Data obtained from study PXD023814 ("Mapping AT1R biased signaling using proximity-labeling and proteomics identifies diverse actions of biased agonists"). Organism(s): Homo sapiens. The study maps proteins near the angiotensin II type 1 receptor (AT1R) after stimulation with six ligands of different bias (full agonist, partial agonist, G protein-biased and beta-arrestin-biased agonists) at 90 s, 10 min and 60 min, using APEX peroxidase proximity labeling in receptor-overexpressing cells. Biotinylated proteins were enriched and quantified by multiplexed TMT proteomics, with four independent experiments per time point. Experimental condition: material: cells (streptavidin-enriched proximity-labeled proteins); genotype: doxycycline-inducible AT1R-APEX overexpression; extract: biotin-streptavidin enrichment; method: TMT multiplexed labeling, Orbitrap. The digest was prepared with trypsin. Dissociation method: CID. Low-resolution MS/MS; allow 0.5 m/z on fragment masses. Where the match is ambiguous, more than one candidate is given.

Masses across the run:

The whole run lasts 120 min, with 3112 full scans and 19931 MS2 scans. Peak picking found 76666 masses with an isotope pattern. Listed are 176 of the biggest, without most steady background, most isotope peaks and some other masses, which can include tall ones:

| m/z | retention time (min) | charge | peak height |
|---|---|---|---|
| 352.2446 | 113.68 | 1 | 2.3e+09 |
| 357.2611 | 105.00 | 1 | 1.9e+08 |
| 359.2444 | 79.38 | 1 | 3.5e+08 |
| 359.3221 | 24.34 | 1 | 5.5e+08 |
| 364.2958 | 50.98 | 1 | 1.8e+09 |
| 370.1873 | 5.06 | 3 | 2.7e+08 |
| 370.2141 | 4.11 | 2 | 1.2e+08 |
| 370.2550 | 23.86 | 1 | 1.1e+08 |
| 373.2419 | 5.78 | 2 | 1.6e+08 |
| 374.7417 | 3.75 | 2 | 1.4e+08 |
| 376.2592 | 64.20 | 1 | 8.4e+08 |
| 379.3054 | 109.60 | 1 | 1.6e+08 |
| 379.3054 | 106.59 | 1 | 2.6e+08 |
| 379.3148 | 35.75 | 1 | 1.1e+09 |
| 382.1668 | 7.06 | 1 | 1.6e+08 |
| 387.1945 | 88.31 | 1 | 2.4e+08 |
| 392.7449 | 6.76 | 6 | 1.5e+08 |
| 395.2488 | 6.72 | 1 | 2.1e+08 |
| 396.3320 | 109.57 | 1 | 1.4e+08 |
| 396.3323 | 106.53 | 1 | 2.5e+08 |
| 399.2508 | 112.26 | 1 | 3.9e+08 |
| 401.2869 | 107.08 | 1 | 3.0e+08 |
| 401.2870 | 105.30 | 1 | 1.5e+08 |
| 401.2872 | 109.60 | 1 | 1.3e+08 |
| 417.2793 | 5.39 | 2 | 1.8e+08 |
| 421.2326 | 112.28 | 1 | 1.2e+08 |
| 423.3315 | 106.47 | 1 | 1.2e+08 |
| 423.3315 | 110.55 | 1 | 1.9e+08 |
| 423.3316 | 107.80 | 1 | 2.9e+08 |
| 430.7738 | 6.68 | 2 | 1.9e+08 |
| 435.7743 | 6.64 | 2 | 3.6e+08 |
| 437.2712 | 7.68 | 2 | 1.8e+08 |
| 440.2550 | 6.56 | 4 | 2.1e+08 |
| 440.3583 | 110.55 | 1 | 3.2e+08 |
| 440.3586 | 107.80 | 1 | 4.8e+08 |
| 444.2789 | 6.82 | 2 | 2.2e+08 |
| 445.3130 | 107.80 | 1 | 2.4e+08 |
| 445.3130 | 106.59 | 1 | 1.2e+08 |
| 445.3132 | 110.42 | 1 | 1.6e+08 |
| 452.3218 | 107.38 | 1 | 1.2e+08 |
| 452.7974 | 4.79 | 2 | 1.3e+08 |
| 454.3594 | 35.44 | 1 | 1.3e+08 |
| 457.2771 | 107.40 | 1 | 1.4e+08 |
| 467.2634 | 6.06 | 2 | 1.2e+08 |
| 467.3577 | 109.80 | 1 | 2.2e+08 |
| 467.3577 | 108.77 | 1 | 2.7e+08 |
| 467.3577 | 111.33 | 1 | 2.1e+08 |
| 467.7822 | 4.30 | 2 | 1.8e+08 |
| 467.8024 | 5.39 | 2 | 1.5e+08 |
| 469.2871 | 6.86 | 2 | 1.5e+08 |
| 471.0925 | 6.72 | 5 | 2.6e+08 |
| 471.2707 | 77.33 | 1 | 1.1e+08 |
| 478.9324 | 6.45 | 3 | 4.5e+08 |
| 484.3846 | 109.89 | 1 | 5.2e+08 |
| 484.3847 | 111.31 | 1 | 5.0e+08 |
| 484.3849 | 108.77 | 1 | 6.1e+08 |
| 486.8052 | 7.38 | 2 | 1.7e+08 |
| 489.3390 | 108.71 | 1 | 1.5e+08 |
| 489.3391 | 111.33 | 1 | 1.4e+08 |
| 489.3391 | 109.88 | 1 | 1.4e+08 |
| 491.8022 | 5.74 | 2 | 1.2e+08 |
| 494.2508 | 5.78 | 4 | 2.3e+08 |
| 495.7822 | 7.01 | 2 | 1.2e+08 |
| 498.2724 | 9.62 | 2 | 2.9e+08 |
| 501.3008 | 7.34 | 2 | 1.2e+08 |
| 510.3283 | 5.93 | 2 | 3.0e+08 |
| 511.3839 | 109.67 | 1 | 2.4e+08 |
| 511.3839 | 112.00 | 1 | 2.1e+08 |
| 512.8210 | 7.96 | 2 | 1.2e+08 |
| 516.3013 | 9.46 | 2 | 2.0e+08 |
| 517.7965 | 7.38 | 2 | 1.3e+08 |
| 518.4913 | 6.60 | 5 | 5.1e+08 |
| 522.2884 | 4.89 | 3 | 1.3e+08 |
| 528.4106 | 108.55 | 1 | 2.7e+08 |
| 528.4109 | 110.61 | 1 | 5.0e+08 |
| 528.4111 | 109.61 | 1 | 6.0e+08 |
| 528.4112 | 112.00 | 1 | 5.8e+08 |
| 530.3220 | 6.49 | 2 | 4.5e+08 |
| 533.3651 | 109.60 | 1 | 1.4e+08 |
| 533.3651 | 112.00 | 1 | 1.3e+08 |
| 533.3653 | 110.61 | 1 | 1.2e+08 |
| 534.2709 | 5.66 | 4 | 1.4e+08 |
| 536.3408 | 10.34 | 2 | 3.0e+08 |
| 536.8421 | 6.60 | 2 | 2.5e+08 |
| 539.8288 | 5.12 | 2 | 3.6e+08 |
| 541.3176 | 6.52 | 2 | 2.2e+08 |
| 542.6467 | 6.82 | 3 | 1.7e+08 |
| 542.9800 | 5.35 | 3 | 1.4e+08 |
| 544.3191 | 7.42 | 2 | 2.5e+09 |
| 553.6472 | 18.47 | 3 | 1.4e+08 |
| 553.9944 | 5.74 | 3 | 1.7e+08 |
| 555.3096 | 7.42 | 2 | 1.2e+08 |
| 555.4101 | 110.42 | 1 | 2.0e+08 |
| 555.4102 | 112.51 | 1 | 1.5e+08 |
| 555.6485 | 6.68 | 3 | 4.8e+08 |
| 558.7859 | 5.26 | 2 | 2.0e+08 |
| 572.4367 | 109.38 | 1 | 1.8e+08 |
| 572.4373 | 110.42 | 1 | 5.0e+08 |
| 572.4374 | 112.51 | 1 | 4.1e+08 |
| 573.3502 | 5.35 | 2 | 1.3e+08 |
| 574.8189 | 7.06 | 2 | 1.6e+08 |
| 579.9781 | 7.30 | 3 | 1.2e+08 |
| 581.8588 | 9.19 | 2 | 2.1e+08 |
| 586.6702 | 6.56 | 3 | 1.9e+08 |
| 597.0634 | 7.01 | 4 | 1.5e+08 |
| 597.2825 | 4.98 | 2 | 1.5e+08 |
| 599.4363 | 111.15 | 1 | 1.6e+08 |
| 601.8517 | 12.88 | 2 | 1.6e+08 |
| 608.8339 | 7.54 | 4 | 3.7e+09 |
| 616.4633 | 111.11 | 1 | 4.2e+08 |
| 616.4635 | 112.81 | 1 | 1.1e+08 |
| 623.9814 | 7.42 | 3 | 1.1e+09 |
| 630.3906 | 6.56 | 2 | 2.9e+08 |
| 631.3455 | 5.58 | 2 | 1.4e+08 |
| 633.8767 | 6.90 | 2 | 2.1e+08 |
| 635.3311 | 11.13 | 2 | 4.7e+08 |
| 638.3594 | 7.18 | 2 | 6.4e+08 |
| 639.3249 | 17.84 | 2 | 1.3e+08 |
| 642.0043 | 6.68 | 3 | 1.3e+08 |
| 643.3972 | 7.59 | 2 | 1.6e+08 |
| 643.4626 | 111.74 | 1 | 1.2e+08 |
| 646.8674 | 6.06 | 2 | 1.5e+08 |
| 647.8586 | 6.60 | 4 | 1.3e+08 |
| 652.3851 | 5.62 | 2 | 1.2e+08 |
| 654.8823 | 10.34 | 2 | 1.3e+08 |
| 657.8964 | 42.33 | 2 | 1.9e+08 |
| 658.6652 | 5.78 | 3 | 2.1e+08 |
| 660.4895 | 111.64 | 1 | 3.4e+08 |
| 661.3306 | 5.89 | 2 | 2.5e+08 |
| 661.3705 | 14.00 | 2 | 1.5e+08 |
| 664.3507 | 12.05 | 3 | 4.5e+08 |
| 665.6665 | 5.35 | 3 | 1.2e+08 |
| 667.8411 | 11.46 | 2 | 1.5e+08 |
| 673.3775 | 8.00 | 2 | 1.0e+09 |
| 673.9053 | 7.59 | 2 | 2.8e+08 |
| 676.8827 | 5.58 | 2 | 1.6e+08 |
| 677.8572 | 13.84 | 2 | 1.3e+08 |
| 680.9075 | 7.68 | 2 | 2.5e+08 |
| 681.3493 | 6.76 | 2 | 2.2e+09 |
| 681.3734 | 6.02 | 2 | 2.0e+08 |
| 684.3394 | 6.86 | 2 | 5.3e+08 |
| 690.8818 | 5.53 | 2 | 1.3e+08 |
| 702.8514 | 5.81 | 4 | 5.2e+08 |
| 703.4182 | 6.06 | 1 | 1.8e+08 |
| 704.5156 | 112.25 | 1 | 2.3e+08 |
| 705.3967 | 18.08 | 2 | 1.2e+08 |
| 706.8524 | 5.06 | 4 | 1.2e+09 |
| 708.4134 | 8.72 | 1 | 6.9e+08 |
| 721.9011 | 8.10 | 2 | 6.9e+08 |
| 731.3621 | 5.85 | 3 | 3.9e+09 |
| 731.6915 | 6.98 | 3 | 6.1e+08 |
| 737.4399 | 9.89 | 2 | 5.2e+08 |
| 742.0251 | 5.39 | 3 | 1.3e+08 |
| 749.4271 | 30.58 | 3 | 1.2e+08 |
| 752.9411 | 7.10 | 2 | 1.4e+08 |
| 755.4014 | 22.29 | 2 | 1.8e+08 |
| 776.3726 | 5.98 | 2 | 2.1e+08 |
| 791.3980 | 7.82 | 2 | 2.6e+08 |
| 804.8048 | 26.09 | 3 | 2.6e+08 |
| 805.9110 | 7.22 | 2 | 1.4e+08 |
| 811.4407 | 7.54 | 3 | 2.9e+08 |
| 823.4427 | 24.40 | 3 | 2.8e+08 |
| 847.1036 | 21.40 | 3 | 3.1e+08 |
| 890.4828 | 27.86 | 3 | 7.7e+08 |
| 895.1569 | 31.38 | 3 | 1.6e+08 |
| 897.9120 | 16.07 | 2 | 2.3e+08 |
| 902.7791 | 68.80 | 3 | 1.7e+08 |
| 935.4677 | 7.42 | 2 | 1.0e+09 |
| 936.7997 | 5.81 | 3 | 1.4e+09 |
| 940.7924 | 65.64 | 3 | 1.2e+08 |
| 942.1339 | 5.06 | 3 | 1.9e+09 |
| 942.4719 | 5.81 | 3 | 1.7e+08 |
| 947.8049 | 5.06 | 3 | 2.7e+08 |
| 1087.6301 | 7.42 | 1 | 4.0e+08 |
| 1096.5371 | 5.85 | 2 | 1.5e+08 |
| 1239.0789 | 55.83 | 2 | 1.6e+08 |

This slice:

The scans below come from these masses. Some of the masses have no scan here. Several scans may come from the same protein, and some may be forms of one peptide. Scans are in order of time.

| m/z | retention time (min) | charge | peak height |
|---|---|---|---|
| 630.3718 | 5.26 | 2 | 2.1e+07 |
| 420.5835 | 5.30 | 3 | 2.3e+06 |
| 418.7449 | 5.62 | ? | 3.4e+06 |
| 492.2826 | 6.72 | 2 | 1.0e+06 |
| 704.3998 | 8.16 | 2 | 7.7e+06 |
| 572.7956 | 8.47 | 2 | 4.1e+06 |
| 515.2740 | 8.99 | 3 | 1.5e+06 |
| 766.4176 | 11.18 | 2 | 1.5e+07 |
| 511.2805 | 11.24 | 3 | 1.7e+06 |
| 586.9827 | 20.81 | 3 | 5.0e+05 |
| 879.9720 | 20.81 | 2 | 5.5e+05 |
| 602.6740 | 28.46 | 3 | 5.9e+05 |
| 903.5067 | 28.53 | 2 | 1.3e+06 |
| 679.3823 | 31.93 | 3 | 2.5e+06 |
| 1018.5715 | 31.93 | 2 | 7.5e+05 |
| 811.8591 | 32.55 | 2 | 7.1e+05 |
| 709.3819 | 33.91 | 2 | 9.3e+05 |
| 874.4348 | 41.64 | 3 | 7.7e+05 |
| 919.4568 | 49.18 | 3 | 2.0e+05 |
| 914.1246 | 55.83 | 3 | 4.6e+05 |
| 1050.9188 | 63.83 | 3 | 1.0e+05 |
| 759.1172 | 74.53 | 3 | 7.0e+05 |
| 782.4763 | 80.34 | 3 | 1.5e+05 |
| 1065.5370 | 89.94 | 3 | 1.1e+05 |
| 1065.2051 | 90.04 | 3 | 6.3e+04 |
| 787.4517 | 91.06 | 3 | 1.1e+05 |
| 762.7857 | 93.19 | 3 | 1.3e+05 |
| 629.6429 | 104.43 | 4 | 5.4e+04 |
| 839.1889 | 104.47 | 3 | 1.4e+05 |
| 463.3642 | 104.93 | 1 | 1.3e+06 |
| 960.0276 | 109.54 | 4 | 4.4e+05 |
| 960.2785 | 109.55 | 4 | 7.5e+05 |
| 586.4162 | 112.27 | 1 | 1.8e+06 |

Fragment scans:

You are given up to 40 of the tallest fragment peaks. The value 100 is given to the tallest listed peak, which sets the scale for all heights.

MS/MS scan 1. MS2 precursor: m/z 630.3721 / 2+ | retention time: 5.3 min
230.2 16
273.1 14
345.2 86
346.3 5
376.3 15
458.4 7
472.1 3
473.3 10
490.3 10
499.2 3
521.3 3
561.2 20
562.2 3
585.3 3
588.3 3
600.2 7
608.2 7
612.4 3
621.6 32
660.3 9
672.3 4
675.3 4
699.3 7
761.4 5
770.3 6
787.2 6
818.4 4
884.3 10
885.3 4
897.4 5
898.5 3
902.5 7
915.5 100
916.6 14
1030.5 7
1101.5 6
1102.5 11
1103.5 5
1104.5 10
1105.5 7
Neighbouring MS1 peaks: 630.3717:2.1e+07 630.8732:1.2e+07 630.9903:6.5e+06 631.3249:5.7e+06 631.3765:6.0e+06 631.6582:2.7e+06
Rank 1: [TMT6plex]-DPGTVANK[TMT6plex]
Assignment confidence: confident
Alternatives: none close
Peak assignments: {"b1": 345.2, "y1": 376.3, "y7(2+)": 458.4, "y2-17": 473.3, "y2": 490.3, "b3": 499.2, "y3": 561.2, "y3 isotope": 562.2, "b4": 600.2, "p-18(2+)": 621.6, "y4": 660.3, "b5": 699.3, "y5": 761.4, "b6": 770.3, "y6": 818.4, "b7": 884.3, "b7 isotope": 885.3, "y7-18": 897.4, "y7": 915.5, "y7 isotope": 916.6}

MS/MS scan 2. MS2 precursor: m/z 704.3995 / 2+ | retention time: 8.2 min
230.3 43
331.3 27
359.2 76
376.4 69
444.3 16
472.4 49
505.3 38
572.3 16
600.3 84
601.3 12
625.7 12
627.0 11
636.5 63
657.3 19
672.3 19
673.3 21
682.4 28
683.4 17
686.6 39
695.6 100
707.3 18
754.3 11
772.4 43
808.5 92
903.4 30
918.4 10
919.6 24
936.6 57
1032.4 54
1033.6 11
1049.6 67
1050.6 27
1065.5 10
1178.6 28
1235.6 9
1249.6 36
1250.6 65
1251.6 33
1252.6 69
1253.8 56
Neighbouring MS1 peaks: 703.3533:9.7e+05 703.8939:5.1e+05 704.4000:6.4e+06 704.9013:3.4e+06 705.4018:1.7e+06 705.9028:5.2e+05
Rank 1: [TMT6plex]-ELQTAMEK[TMT6plex]
Assignment confidence: confident
Alternatives: none close
Peak assignments: {"a1": 331.3, "b1": 359.2, "y1": 376.4, "a2": 444.3, "b2": 472.4, "y2": 505.3, "a3": 572.3, "b3": 600.3, "b3 isotope": 601.3, "y3": 636.5, "p-18(2+)": 695.6, "y4": 707.3, "b5-18": 754.3, "b5": 772.4, "y5": 808.5, "b6": 903.4, "y6-18": 918.4, "y6-17": 919.6, "y6": 936.6, "b7": 1032.4, "b7 isotope": 1033.6, "y7": 1049.6, "y7 isotope": 1050.6}

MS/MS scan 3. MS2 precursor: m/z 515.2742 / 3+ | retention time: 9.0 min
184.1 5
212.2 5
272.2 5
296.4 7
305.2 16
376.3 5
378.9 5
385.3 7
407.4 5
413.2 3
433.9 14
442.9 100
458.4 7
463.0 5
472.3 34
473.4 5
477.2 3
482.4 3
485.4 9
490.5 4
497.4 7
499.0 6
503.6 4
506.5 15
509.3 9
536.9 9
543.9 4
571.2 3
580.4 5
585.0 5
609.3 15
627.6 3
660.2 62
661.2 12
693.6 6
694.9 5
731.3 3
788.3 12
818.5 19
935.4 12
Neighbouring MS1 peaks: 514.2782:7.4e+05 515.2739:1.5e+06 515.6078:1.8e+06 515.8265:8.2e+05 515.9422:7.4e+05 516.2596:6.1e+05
Rank 1: [TMT6plex]-LDSDAGFHSLPR
Assignment confidence: confident
Alternatives: none close
Peak assignments: {"y2": 272.2, "y5(2+)": 305.2, "y6(2+)": 378.9, "y3": 385.3, "y7(2+)": 407.4, "y8-18(2+)": 433.9, "y8(2+)": 442.9, "y4": 472.3, "y4 isotope": 473.4, "p-18(3+)": 509.3, "b8(2+)": 536.9, "y10(2+)": 543.9, "b9-18(2+)": 571.2, "b9(2+)": 580.4, "y5": 609.3, "b4": 660.2, "b4 isotope": 661.2, "b5": 731.3, "b6": 788.3, "b7": 935.4}

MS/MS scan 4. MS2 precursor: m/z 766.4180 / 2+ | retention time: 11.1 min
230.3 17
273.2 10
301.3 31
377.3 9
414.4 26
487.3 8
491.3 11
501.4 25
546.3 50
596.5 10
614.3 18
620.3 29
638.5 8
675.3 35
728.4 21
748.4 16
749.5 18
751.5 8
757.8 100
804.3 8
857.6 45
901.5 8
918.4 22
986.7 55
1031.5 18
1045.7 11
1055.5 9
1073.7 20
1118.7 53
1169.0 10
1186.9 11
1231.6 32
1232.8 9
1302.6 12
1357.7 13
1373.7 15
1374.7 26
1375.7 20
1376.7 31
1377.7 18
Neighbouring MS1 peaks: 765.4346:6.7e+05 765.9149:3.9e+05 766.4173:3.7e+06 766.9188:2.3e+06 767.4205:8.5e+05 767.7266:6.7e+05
Rank 1: [TMT6plex]-ALSLNEESLGNR
Assignment confidence: confident
Alternatives: none close
Peak assignments: {"a1": 273.2, "b1": 301.3, "b2": 414.4, "b3": 501.4, "y5": 546.3, "b4-18": 596.5, "b4": 614.3, "y6": 675.3, "b5": 728.4, "p-18(2+)": 757.8, "y7": 804.3, "b6": 857.6, "y8-17": 901.5, "y8": 918.4, "b7": 986.7, "y9": 1031.5, "b8-18": 1055.5, "b8": 1073.7, "y10": 1118.7, "b9": 1186.9, "y11": 1231.6, "y11 isotope": 1232.8, "b11": 1357.7}

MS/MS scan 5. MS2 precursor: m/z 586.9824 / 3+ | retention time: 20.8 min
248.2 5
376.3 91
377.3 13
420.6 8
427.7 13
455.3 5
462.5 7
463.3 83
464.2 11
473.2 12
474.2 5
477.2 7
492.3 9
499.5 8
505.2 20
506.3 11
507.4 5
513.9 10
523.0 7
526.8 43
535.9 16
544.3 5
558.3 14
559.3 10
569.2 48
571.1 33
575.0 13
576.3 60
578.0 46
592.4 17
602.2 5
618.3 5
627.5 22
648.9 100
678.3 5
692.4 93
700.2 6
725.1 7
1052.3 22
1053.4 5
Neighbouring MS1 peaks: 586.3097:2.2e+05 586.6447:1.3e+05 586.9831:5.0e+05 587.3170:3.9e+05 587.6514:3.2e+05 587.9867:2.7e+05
Rank 1: [TMT6plex]-YSNMEESLLSK[TMT6plex]
Assignment confidence: probable
Alternatives: none close
Peak assignments: {"y1": 376.3, "y1 isotope": 377.3, "b5(2+)": 427.7, "y2": 463.3, "y2 isotope": 464.2, "b6(2+)": 492.3, "b7-18(2+)": 526.8, "b7(2+)": 535.9, "y3-18": 558.3, "y3": 576.3, "b8(2+)": 592.4, "b9(2+)": 648.9, "b10(2+)": 692.4, "b7-18": 1052.3}

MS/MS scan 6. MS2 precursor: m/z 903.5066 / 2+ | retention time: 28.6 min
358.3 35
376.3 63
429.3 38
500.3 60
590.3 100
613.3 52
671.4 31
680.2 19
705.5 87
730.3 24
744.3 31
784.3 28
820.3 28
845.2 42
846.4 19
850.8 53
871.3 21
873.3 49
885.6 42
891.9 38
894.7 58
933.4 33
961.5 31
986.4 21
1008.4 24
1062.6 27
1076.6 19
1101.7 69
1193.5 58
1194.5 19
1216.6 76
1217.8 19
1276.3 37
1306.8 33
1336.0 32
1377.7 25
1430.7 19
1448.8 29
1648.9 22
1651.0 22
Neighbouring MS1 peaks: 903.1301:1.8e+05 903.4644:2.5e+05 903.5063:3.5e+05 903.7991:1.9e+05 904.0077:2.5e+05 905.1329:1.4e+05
Rank 1: [TMT6plex]-QAAIMELDDTLK[TMT6plex]
Assignment confidence: confident
Alternatives: none close
Peak assignments: {"b1": 358.3, "y1": 376.3, "b2": 429.3, "b3": 500.3, "y3": 590.3, "b4": 613.3, "y4": 705.5, "b5": 744.3, "y5": 820.3, "b6": 873.3, "p-18(2+)": 894.7, "y6": 933.4, "b7": 986.4, "y7": 1062.6, "b8": 1101.7, "y8": 1193.5, "y8 isotope": 1194.5, "b9": 1216.6, "b9 isotope": 1217.8, "y9": 1306.8, "y10": 1377.7, "b11": 1430.7, "y11": 1448.8}

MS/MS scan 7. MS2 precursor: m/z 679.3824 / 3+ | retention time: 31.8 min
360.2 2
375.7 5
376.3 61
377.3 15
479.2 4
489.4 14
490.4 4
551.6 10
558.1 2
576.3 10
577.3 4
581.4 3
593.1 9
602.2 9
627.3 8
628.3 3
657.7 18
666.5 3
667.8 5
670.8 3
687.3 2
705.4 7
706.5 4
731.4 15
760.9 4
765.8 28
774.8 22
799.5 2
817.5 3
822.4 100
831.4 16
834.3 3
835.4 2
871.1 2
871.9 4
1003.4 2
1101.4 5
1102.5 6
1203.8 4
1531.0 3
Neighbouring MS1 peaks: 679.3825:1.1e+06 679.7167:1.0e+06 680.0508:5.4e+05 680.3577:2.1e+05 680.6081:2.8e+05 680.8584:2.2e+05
Rank 1: [TMT6plex]-LGNLPYDVTEESIK[TMT6plex]
Assignment confidence: confident
Alternatives: none close
Peak assignments: {"y1": 376.3, "y1 isotope": 377.3, "y2": 489.4, "y2 isotope": 490.4, "b8(2+)": 551.6, "y3": 576.3, "y3 isotope": 577.3, "b9-18(2+)": 593.1, "b9(2+)": 602.2, "b4": 627.3, "b4 isotope": 628.3, "b10-18(2+) or b10-17(2+)": 657.7, "b10(2+)": 666.5, "y4-18": 687.3, "b11(2+)": 731.4, "b12-18(2+) or b12-17(2+)": 765.8, "b12(2+)": 774.8, "b13-18(2+)": 822.4, "b13(2+)": 831.4, "y5": 834.3, "y5 isotope": 835.4, "b8": 1101.4}

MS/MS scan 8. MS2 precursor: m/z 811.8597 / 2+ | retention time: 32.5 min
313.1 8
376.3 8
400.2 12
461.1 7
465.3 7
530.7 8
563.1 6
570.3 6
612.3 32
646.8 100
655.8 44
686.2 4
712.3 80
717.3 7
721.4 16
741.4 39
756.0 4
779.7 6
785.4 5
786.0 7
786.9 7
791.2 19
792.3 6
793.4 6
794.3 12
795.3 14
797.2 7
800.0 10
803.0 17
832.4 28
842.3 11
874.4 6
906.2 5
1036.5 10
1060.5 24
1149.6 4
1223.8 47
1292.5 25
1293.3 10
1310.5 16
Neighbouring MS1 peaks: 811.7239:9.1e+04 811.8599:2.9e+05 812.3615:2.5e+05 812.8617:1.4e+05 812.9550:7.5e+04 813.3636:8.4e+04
Rank 1: [TMT6plex]-LMNEDPMYSMY
Assignment confidence: confident
Alternatives: none close
Peak assignments: {"y2": 313.1, "y3": 400.2, "b3-18": 570.3, "b4": 717.3, "y6": 791.2, "y6 isotope": 792.3, "p-18(2+)": 803.0, "b5": 832.4, "y7": 906.2, "b7": 1060.5, "y9": 1149.6, "b9-18": 1292.5, "b9-18 isotope": 1293.3, "b9": 1310.5}

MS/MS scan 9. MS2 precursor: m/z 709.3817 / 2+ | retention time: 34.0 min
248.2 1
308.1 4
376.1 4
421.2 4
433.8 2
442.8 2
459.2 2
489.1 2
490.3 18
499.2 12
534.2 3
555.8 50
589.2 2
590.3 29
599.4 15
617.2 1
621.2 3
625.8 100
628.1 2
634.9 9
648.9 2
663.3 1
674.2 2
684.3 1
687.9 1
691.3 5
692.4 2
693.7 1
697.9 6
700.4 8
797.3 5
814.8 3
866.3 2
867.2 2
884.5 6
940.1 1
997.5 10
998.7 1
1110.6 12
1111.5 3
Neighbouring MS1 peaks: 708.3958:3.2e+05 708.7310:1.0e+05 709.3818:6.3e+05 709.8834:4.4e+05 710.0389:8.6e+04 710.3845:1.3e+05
Rank 1: [TMT6plex]-NDPQLSLISAM
Assignment confidence: probable
Alternatives: none close
Peak assignments: {"y3": 308.1, "y4": 421.2, "b2": 459.2, "y5": 534.2, "y6": 621.2, "b4": 684.3, "p-18(2+)": 700.4, "b5": 797.3, "b6": 884.5, "b7": 997.5, "b8": 1110.6, "b8 isotope": 1111.5}

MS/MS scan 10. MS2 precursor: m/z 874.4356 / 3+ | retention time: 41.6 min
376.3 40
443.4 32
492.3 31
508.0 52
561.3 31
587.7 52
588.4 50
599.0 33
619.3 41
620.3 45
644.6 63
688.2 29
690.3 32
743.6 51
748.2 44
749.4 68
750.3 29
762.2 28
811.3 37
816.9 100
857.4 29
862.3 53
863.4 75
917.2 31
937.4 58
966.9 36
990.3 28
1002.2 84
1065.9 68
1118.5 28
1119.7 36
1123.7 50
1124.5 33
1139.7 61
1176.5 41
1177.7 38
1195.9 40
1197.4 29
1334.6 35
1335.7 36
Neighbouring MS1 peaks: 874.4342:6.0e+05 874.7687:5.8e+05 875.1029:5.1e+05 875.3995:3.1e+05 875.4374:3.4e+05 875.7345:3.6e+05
Rank 1: [TMT6plex]-FLEEHEC[Carbamidomethyl]LSEQQLEQFLGR
Assignment confidence: confident
Alternatives: none close
Peak assignments: {"b5(2+)": 443.4, "y4": 492.3, "b6(2+)": 508.0, "b7(2+)": 587.7, "b3": 619.3, "y5": 620.3, "b9(2+)": 688.2, "y6": 749.4, "y6 isotope": 750.3, "b11(2+)": 816.9, "a5": 857.4, "y7": 862.3, "y15(2+) or b13(2+)": 937.4, "y8": 990.3, "y16(2+)": 1002.2, "b15(2+)": 1065.9, "y9": 1118.5, "b17(2+)": 1195.9, "y11": 1334.6, "y11 isotope": 1335.7}

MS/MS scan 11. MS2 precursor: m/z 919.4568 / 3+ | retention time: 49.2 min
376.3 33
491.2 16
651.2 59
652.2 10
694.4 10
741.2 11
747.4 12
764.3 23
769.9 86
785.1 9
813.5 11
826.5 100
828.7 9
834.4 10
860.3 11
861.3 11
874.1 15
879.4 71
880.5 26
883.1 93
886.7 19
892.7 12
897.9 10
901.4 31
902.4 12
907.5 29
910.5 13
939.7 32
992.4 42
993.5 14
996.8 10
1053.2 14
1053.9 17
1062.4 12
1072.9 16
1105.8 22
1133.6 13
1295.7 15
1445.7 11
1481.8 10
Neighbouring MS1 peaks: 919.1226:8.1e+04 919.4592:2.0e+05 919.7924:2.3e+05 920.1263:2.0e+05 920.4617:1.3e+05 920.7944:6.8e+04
Rank 1: [TMT6plex]-ATSEM[Oxidation]NTAEDWGLILDIC[Carbamidomethyl]DK[TMT6plex]
Assignment confidence: confident
Alternatives: none close
Peak assignments: {"y1": 376.3, "y2": 491.2, "y3": 651.2, "y3 isotope": 652.2, "b11(2+)": 741.2, "y4-17 or b5-18": 747.4, "y4": 764.3, "b12(2+)": 769.9, "b13(2+)": 826.5, "b6-18 or y5-18": 861.3, "b14-18(2+)": 874.1, "y5 or b6": 879.4, "b14(2+)": 883.1, "y14(2+) or b15(2+)": 939.7, "y6": 992.4, "y6 isotope": 993.5, "y15(2+) or b16(2+)": 996.8, "b17(2+)": 1053.9, "y7": 1105.8, "b18(2+)": 1133.6, "b10": 1295.7, "b11": 1481.8}

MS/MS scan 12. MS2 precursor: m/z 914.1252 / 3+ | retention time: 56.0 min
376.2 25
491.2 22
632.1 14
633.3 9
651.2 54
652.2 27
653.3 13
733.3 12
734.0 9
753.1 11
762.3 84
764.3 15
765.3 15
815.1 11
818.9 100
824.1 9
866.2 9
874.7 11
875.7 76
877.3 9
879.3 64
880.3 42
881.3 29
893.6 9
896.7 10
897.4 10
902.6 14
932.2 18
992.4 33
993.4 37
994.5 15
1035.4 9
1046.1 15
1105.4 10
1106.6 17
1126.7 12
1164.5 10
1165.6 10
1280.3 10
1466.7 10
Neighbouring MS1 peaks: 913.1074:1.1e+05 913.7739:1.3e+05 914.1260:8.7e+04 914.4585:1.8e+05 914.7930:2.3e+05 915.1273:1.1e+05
Against scan 11, this peptide measures about 15.99 Da lighter. Recurring here: that scan's y1, y2, y3, y4, y6 and y7. Moved by the same mass, divided by the ion's charge: that scan's b11(2+) to 733.3, b14(2+) to 874.7.
Rank 1: [TMT6plex]-ATSEMNTAEDWGLILDIC[Carbamidomethyl]DK[TMT6plex]
Assignment confidence: confident
Alternatives: none close
Peak assignments: {"y1": 376.2, "y2": 491.2, "y3": 651.2, "y3 isotope": 652.2, "b11(2+)": 733.3, "y4": 764.3, "b14(2+)": 874.7, "y5": 879.3, "y5 isotope": 880.3, "y6": 992.4, "b8": 1035.4, "y7": 1105.4, "y17(2+)": 1126.7, "b9": 1164.5}

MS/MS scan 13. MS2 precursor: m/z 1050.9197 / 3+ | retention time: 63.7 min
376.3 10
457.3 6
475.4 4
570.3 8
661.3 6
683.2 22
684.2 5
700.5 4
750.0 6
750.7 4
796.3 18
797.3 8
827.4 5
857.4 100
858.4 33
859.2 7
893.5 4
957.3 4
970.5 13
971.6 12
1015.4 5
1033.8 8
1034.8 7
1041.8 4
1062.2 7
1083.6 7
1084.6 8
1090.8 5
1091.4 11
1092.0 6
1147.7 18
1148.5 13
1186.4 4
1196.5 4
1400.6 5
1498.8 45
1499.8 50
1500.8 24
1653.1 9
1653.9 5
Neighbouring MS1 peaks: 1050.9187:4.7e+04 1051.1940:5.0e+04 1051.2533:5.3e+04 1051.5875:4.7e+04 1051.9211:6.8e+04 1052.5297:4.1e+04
Rank 1: [TMT6plex]-INISEDC[Carbamidomethyl]PQLVPTEEILIPVGEVK[TMT6plex]
Assignment confidence: probable
Alternatives: none close
Peak assignments: {"y1": 376.3, "y2": 475.4, "b3": 570.3, "y4": 661.3, "y13(2+)": 827.4, "y6": 857.4, "y6 isotope": 858.4, "y7": 970.5, "y8": 1083.6, "b17(2+)": 1091.4, "b18(2+)": 1147.7, "b11": 1498.8, "b11 isotope": 1499.8, "y13": 1653.1, "y13 isotope": 1653.9}

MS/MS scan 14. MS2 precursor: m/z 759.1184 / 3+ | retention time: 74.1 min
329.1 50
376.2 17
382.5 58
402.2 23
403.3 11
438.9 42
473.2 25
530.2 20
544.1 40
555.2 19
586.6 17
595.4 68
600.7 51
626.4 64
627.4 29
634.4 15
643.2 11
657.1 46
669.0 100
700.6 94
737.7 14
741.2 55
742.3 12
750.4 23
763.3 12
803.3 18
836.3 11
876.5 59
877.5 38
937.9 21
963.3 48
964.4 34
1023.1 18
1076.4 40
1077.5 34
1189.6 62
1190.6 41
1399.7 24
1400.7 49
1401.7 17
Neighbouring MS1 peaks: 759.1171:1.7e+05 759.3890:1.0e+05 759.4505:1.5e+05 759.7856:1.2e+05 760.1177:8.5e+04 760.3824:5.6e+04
Rank 1: [TMT6plex]-VIIAHLPLLIC[Carbamidomethyl]C[Carbamidomethyl]LQGLGR
Assignment confidence: confident
Alternatives: none close
Peak assignments: {"b1": 329.1, "b5(2+)": 382.5, "y4": 402.2, "b6(2+)": 438.9, "y5": 530.2, "b8(2+)": 544.1, "b3": 555.2, "y10(2+)": 595.4, "b9(2+)": 600.7, "b4": 626.4, "b4 isotope": 627.4, "b10(2+)": 657.1, "y12(2+)": 700.6, "b5": 763.3, "y7": 803.3, "b6": 876.5, "b6 isotope": 877.5, "b14(2+)": 937.9, "y8": 963.3, "y8 isotope": 964.4, "y9": 1076.4, "y9 isotope": 1077.5, "y10": 1189.6, "y10 isotope": 1190.6, "y12": 1399.7}

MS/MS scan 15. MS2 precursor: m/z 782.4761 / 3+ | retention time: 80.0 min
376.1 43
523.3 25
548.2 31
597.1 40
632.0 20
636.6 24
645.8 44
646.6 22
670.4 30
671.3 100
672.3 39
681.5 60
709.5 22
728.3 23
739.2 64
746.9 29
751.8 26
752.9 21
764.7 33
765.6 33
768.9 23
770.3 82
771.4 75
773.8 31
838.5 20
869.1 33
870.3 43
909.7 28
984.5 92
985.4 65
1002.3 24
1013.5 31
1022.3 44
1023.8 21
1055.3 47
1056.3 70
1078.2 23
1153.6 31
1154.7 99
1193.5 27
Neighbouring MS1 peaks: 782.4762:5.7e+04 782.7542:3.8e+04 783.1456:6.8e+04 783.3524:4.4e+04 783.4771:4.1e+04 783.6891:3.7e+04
Rank 1: [TMT6plex]-LLTLGLSLLHADVVPNATIR
Assignment confidence: probable
Alternatives: none close
Peak assignments: {"y11(2+) or y17(3+)": 597.1, "b10(2+)": 645.8, "b4": 670.4, "y6": 671.3, "y6 isotope": 672.3, "b11(2+)": 681.5, "y13(2+) or b5-18": 709.5, "b12(2+)": 739.2, "y7": 770.3, "y16(2+)": 838.5, "y8": 869.1, "y9": 984.5, "y9 isotope": 985.4, "y19(2+)": 1002.3, "y10": 1055.3, "b9": 1153.6}

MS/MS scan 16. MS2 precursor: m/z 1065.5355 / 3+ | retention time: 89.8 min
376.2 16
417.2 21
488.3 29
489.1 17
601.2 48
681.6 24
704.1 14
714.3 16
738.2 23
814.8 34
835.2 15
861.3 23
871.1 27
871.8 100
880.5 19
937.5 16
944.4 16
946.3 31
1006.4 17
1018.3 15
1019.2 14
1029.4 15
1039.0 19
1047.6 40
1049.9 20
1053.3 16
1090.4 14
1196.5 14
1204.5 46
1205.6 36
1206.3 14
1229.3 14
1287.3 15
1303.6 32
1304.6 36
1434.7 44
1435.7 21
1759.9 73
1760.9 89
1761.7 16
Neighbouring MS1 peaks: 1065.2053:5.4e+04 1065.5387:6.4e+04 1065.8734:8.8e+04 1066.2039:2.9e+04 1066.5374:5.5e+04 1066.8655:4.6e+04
Rank 1: [TMT6plex]-FDLDGDNPEEIATIMVNNDFILAIER selected as M+1
Assignment confidence: likely
Alternatives: [TMT6plex]-FDLDGDNPEEIATIMVN[Deamidated]NDFILAIER (unlikely)
Deamidation and a 13C precursor both add about 1 Da.
Peak assignments, assuming the first: {"y3": 417.2, "y4": 488.3, "y5": 601.2, "y6": 714.3, "b13-18(2+)": 814.8, "y7": 861.3, "b14(2+)": 880.5, "b15(2+)": 946.3, "b7": 1006.4, "y9": 1090.4, "y10": 1204.5, "y10 isotope": 1205.6, "y11": 1303.6, "y12": 1434.7, "y12 isotope": 1435.7, "b14": 1759.9, "b14 isotope": 1760.9}

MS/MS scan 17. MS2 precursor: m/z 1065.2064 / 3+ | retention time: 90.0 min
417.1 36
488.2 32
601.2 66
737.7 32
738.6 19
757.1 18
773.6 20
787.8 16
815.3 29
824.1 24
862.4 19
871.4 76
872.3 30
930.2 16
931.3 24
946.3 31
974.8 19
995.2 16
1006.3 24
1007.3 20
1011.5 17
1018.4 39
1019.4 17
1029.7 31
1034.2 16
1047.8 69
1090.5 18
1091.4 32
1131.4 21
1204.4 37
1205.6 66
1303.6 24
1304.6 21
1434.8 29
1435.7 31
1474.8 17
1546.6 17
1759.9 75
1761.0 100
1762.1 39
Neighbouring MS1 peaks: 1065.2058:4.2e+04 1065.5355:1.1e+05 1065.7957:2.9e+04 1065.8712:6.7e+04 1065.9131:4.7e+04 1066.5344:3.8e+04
Rank 1: [TMT6plex]-FDLDGDNPEEIATIMVNNDFILAIER
Assignment confidence: probable
Alternatives: none close
Peak assignments: {"y3": 417.1, "y4": 488.2, "y5": 601.2, "b13(2+)": 824.1, "b14-18(2+)": 871.4, "b15(2+)": 946.3, "b16(2+)": 995.2, "b7": 1006.3, "y9": 1090.5, "y10": 1204.4, "y11": 1303.6, "y11 isotope": 1304.6, "y12": 1434.8, "y12 isotope": 1435.7, "b11": 1474.8, "b14": 1759.9, "b14 isotope": 1761.0}

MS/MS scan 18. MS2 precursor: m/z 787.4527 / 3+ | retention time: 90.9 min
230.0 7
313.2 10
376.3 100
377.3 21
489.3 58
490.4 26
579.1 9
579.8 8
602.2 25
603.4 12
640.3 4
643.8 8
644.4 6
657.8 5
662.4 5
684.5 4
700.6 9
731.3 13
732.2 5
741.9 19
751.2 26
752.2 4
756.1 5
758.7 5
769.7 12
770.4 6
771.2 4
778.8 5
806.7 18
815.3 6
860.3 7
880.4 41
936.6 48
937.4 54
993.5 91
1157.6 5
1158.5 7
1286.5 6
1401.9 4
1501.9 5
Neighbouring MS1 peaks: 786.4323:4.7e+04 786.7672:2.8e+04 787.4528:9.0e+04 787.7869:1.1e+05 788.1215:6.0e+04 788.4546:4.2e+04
Rank 1: [TMT6plex]-VVDELC[Carbamidomethyl]LVELTEEILK[TMT6plex]
Assignment confidence: probable
Alternatives: none close
Peak assignments: {"y1": 376.3, "y1 isotope": 377.3, "y2": 489.3, "y2 isotope": 490.4, "b8(2+)": 579.1, "y3 or y8(2+)": 602.2, "b9(2+)": 643.8, "b10(2+)": 700.6, "y4": 731.3, "y4 isotope": 732.2, "b11-18(2+)": 741.9, "b11(2+)": 751.2, "b12-18(2+) or b12-17(2+)": 806.7, "b12(2+)": 815.3, "y5": 860.3, "b13(2+)": 880.4, "b14(2+)": 936.6, "b15(2+)": 993.5, "b8": 1157.6, "b9": 1286.5}

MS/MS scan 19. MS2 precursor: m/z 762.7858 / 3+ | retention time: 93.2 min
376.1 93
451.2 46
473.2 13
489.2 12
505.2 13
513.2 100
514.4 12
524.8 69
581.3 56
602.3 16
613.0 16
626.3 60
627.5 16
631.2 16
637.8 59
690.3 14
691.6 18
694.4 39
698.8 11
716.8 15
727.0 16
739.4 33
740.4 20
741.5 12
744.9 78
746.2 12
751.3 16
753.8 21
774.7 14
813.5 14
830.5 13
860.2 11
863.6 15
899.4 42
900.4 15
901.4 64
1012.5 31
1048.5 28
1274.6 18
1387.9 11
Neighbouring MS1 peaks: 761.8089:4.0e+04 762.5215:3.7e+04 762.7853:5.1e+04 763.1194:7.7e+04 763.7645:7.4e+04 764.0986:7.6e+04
Rank 1: [TMT6plex]-NSSLAGAAFLLLC[Carbamidomethyl]LLHK[TMT6plex]
Assignment confidence: confident
Alternatives: none close
Peak assignments: {"y1": 376.1, "b8(2+)": 451.2, "y2": 513.2, "y2 isotope": 514.4, "b9(2+)": 524.8, "b10(2+)": 581.3, "y3": 626.3, "y3 isotope": 627.5, "b4": 631.2, "b11(2+)": 637.8, "b12(2+)": 694.4, "y4": 739.4, "y4 isotope": 740.4, "b13(2+)": 774.7, "y5": 899.4, "y5 isotope": 900.4, "b8": 901.4, "y6": 1012.5, "b9": 1048.5, "b11": 1274.6}

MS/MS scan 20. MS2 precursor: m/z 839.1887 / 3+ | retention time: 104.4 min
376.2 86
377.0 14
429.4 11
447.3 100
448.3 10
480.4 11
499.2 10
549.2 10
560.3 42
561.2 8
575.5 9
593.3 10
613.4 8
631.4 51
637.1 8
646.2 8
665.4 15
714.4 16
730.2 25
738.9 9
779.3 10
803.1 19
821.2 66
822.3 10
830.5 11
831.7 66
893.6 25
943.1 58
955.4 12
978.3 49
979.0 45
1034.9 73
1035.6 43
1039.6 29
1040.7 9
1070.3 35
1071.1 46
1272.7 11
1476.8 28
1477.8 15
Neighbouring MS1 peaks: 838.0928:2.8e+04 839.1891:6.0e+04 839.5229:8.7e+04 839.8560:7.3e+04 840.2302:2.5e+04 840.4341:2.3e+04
Rank 1: [TMT6plex]-LLYLVPAC[Carbamidomethyl]IGFPVLVALAK[TMT6plex]
Assignment confidence: confident
Alternatives: none close
Peak assignments: {"y1": 376.2, "y2-18": 429.4, "y2": 447.3, "y2 isotope": 448.3, "y3": 560.3, "y3 isotope": 561.2, "y4-18": 613.4, "y4": 631.4, "b9(2+)": 637.1, "b10(2+)": 665.4, "b4-18": 714.4, "b11(2+)": 738.9, "b5": 831.7, "b14(2+)": 893.6, "b15(2+)": 943.1, "b16(2+)": 978.3, "b17(2+)": 1034.9, "y8": 1039.6, "y8 isotope": 1040.7, "b18(2+)": 1071.1, "b9": 1272.7, "b11": 1476.8, "b11 isotope": 1477.8}

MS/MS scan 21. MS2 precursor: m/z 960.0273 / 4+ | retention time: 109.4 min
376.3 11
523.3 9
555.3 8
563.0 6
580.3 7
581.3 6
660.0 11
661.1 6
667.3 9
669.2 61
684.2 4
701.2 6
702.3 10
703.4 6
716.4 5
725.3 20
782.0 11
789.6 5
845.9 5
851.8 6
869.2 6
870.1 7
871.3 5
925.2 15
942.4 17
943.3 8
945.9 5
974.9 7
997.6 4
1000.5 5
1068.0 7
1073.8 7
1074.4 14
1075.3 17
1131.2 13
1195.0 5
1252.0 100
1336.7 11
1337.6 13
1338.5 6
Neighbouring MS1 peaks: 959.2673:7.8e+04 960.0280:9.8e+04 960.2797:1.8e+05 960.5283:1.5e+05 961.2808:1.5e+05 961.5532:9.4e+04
Rank 1: [TMT6plex]-VLIFPVVQQFTEAFVQALQIPDGPTSDSGFK[TMT6plex]
Assignment confidence: confident
Alternatives: none close
Peak assignments: {"y1": 376.3, "y2": 523.3, "b3": 555.3, "y3": 580.3, "y4": 667.3, "y11(2+)": 669.2, "b4": 702.3, "b4 isotope": 703.4, "y12(2+)": 725.3, "y13(2+)": 789.6, "y14(2+)": 845.9, "b14(2+)": 925.2, "b7": 997.6, "b17(2+)": 1074.4, "y11": 1336.7}

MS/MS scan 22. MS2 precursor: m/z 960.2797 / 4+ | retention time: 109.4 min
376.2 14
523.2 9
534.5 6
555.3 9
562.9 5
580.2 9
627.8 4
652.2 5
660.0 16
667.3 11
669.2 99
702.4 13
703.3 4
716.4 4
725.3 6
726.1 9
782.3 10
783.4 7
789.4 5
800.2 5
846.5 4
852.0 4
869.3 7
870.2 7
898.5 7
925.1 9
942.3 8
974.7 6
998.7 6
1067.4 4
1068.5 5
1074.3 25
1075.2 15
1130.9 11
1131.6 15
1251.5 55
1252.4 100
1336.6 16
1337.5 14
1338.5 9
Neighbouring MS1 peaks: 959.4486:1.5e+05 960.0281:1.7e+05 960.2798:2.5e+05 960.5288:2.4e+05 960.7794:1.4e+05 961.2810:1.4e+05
Rank 1: [TMT6plex]-VLIFPVVQQFTEAFVQALQIPDGPTSDSGFK[TMT6plex] selected as M+1
Assignment confidence: probable
Alternatives: none close
Peak assignments: {"y1": 376.2, "y2": 523.2, "b3": 555.3, "y9(2+)": 562.9, "y3": 580.2, "y4": 667.3, "y11(2+)": 669.2, "b4": 702.4, "b4 isotope": 703.3, "y12(2+)": 725.3, "y5": 782.3, "y13(2+)": 789.4, "y6": 869.3, "b6": 898.5, "b14(2+)": 925.1, "y8": 1067.4, "y18(2+)": 1068.5, "b17(2+)": 1074.3, "b18(2+)": 1130.9, "b20(2+)": 1251.5, "y11": 1336.6, "y11 isotope": 1337.5}

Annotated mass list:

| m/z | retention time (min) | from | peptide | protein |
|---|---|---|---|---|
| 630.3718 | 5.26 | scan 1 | [TMT6plex]-DPGTVANK[TMT6plex] | STAM |
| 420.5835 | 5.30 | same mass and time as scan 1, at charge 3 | [TMT6plex]-DPGTVANK[TMT6plex] | STAM |
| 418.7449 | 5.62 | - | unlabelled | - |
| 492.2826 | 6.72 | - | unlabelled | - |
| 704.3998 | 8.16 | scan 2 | [TMT6plex]-ELQTAMEK[TMT6plex] | MPP2 |
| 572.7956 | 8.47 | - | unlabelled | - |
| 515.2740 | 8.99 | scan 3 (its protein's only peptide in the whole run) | [TMT6plex]-LDSDAGFHSLPR | NHSL1 (rests on one peptide) |
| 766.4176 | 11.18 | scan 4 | [TMT6plex]-ALSLNEESLGNR | EIF4B |
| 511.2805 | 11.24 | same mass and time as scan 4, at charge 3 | [TMT6plex]-ALSLNEESLGNR | EIF4B |
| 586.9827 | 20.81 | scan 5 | [TMT6plex]-YSNMEESLLSK[TMT6plex] | PI4KA |
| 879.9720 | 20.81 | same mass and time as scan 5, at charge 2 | [TMT6plex]-YSNMEESLLSK[TMT6plex] | PI4KA |
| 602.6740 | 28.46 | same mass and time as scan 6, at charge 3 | [TMT6plex]-QAAIMELDDTLK[TMT6plex] | PPP2CB (or a close relative) |
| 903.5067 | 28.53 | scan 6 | [TMT6plex]-QAAIMELDDTLK[TMT6plex] | PPP2CB (or a close relative) |
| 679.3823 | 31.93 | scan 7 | [TMT6plex]-LGNLPYDVTEESIK[TMT6plex] | EIF4B |
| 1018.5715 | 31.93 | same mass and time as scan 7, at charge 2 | [TMT6plex]-LGNLPYDVTEESIK[TMT6plex] | EIF4B |
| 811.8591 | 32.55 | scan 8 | [TMT6plex]-LMNEDPMYSMY | STAM |
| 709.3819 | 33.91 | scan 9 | [TMT6plex]-NDPQLSLISAM | STAM |
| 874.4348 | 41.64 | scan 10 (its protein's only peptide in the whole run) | [TMT6plex]-FLEEHEC[Carbamidomethyl]LSEQQLEQFLGR | KCNK1 (rests on one peptide) |
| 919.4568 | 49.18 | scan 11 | [TMT6plex]-ATSEM[Oxidation]NTAEDWGLILDIC[Carbamidomethyl]DK[TMT6plex] | STAM |
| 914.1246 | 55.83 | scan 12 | [TMT6plex]-ATSEMNTAEDWGLILDIC[Carbamidomethyl]DK[TMT6plex] | STAM |
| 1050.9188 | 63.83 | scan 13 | [TMT6plex]-INISEDC[Carbamidomethyl]PQLVPTEEILIPVGEVK[TMT6plex] | PLXNA2 |
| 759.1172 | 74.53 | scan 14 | [TMT6plex]-VIIAHLPLLIC[Carbamidomethyl]C[Carbamidomethyl]LQGLGR | PI4KA |
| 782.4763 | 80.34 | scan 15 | [TMT6plex]-LLTLGLSLLHADVVPNATIR | PI4KA (or a close relative) |
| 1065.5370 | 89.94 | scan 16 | [TMT6plex]-FDLDGDNPEEIATIMVNNDFILAIER selected as M+1 (uncertain) | WNK1 |
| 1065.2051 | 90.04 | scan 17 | [TMT6plex]-FDLDGDNPEEIATIMVNNDFILAIER | WNK1 |
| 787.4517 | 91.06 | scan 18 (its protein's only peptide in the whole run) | [TMT6plex]-VVDELC[Carbamidomethyl]LVELTEEILK[TMT6plex] | RAPGEF1 (rests on one peptide) |
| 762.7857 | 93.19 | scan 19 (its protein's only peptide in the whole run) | [TMT6plex]-NSSLAGAAFLLLC[Carbamidomethyl]LLHK[TMT6plex] | ABCD3 (rests on one peptide) |
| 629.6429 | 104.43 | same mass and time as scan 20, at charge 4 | [TMT6plex]-LLYLVPAC[Carbamidomethyl]IGFPVLVALAK[TMT6plex] | HM13 |
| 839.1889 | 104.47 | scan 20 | [TMT6plex]-LLYLVPAC[Carbamidomethyl]IGFPVLVALAK[TMT6plex] | HM13 |
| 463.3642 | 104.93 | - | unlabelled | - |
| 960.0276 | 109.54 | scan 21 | [TMT6plex]-VLIFPVVQQFTEAFVQALQIPDGPTSDSGFK[TMT6plex] | IPO9 |
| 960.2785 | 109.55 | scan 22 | [TMT6plex]-VLIFPVVQQFTEAFVQALQIPDGPTSDSGFK[TMT6plex] selected as M+1 | IPO9 |
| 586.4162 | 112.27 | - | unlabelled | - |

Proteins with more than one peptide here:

- Scans 1, 8, 9, 11 and 12: 4 peptides of Signal transducing adapter molecule 1 (STAM, Q92783). These scans cover residues 16-35, 121-131, 163-170 and 374-384 of its 540 residues.
- Scans 4 and 7: 2 peptides of Eukaryotic translation initiation factor 4B (EIF4B, P23588). These scans cover residues 100-113 and 153-164 of its 611 residues.
- Scans 5, 14 and 15: 3 peptides of Phosphatidylinositol 4-kinase alpha (PI4KA, P42356). These scans cover residues 197-207, 474-491 and 1352-1371 of its 2102 residues. 1 of the peptides could also come from a close relative.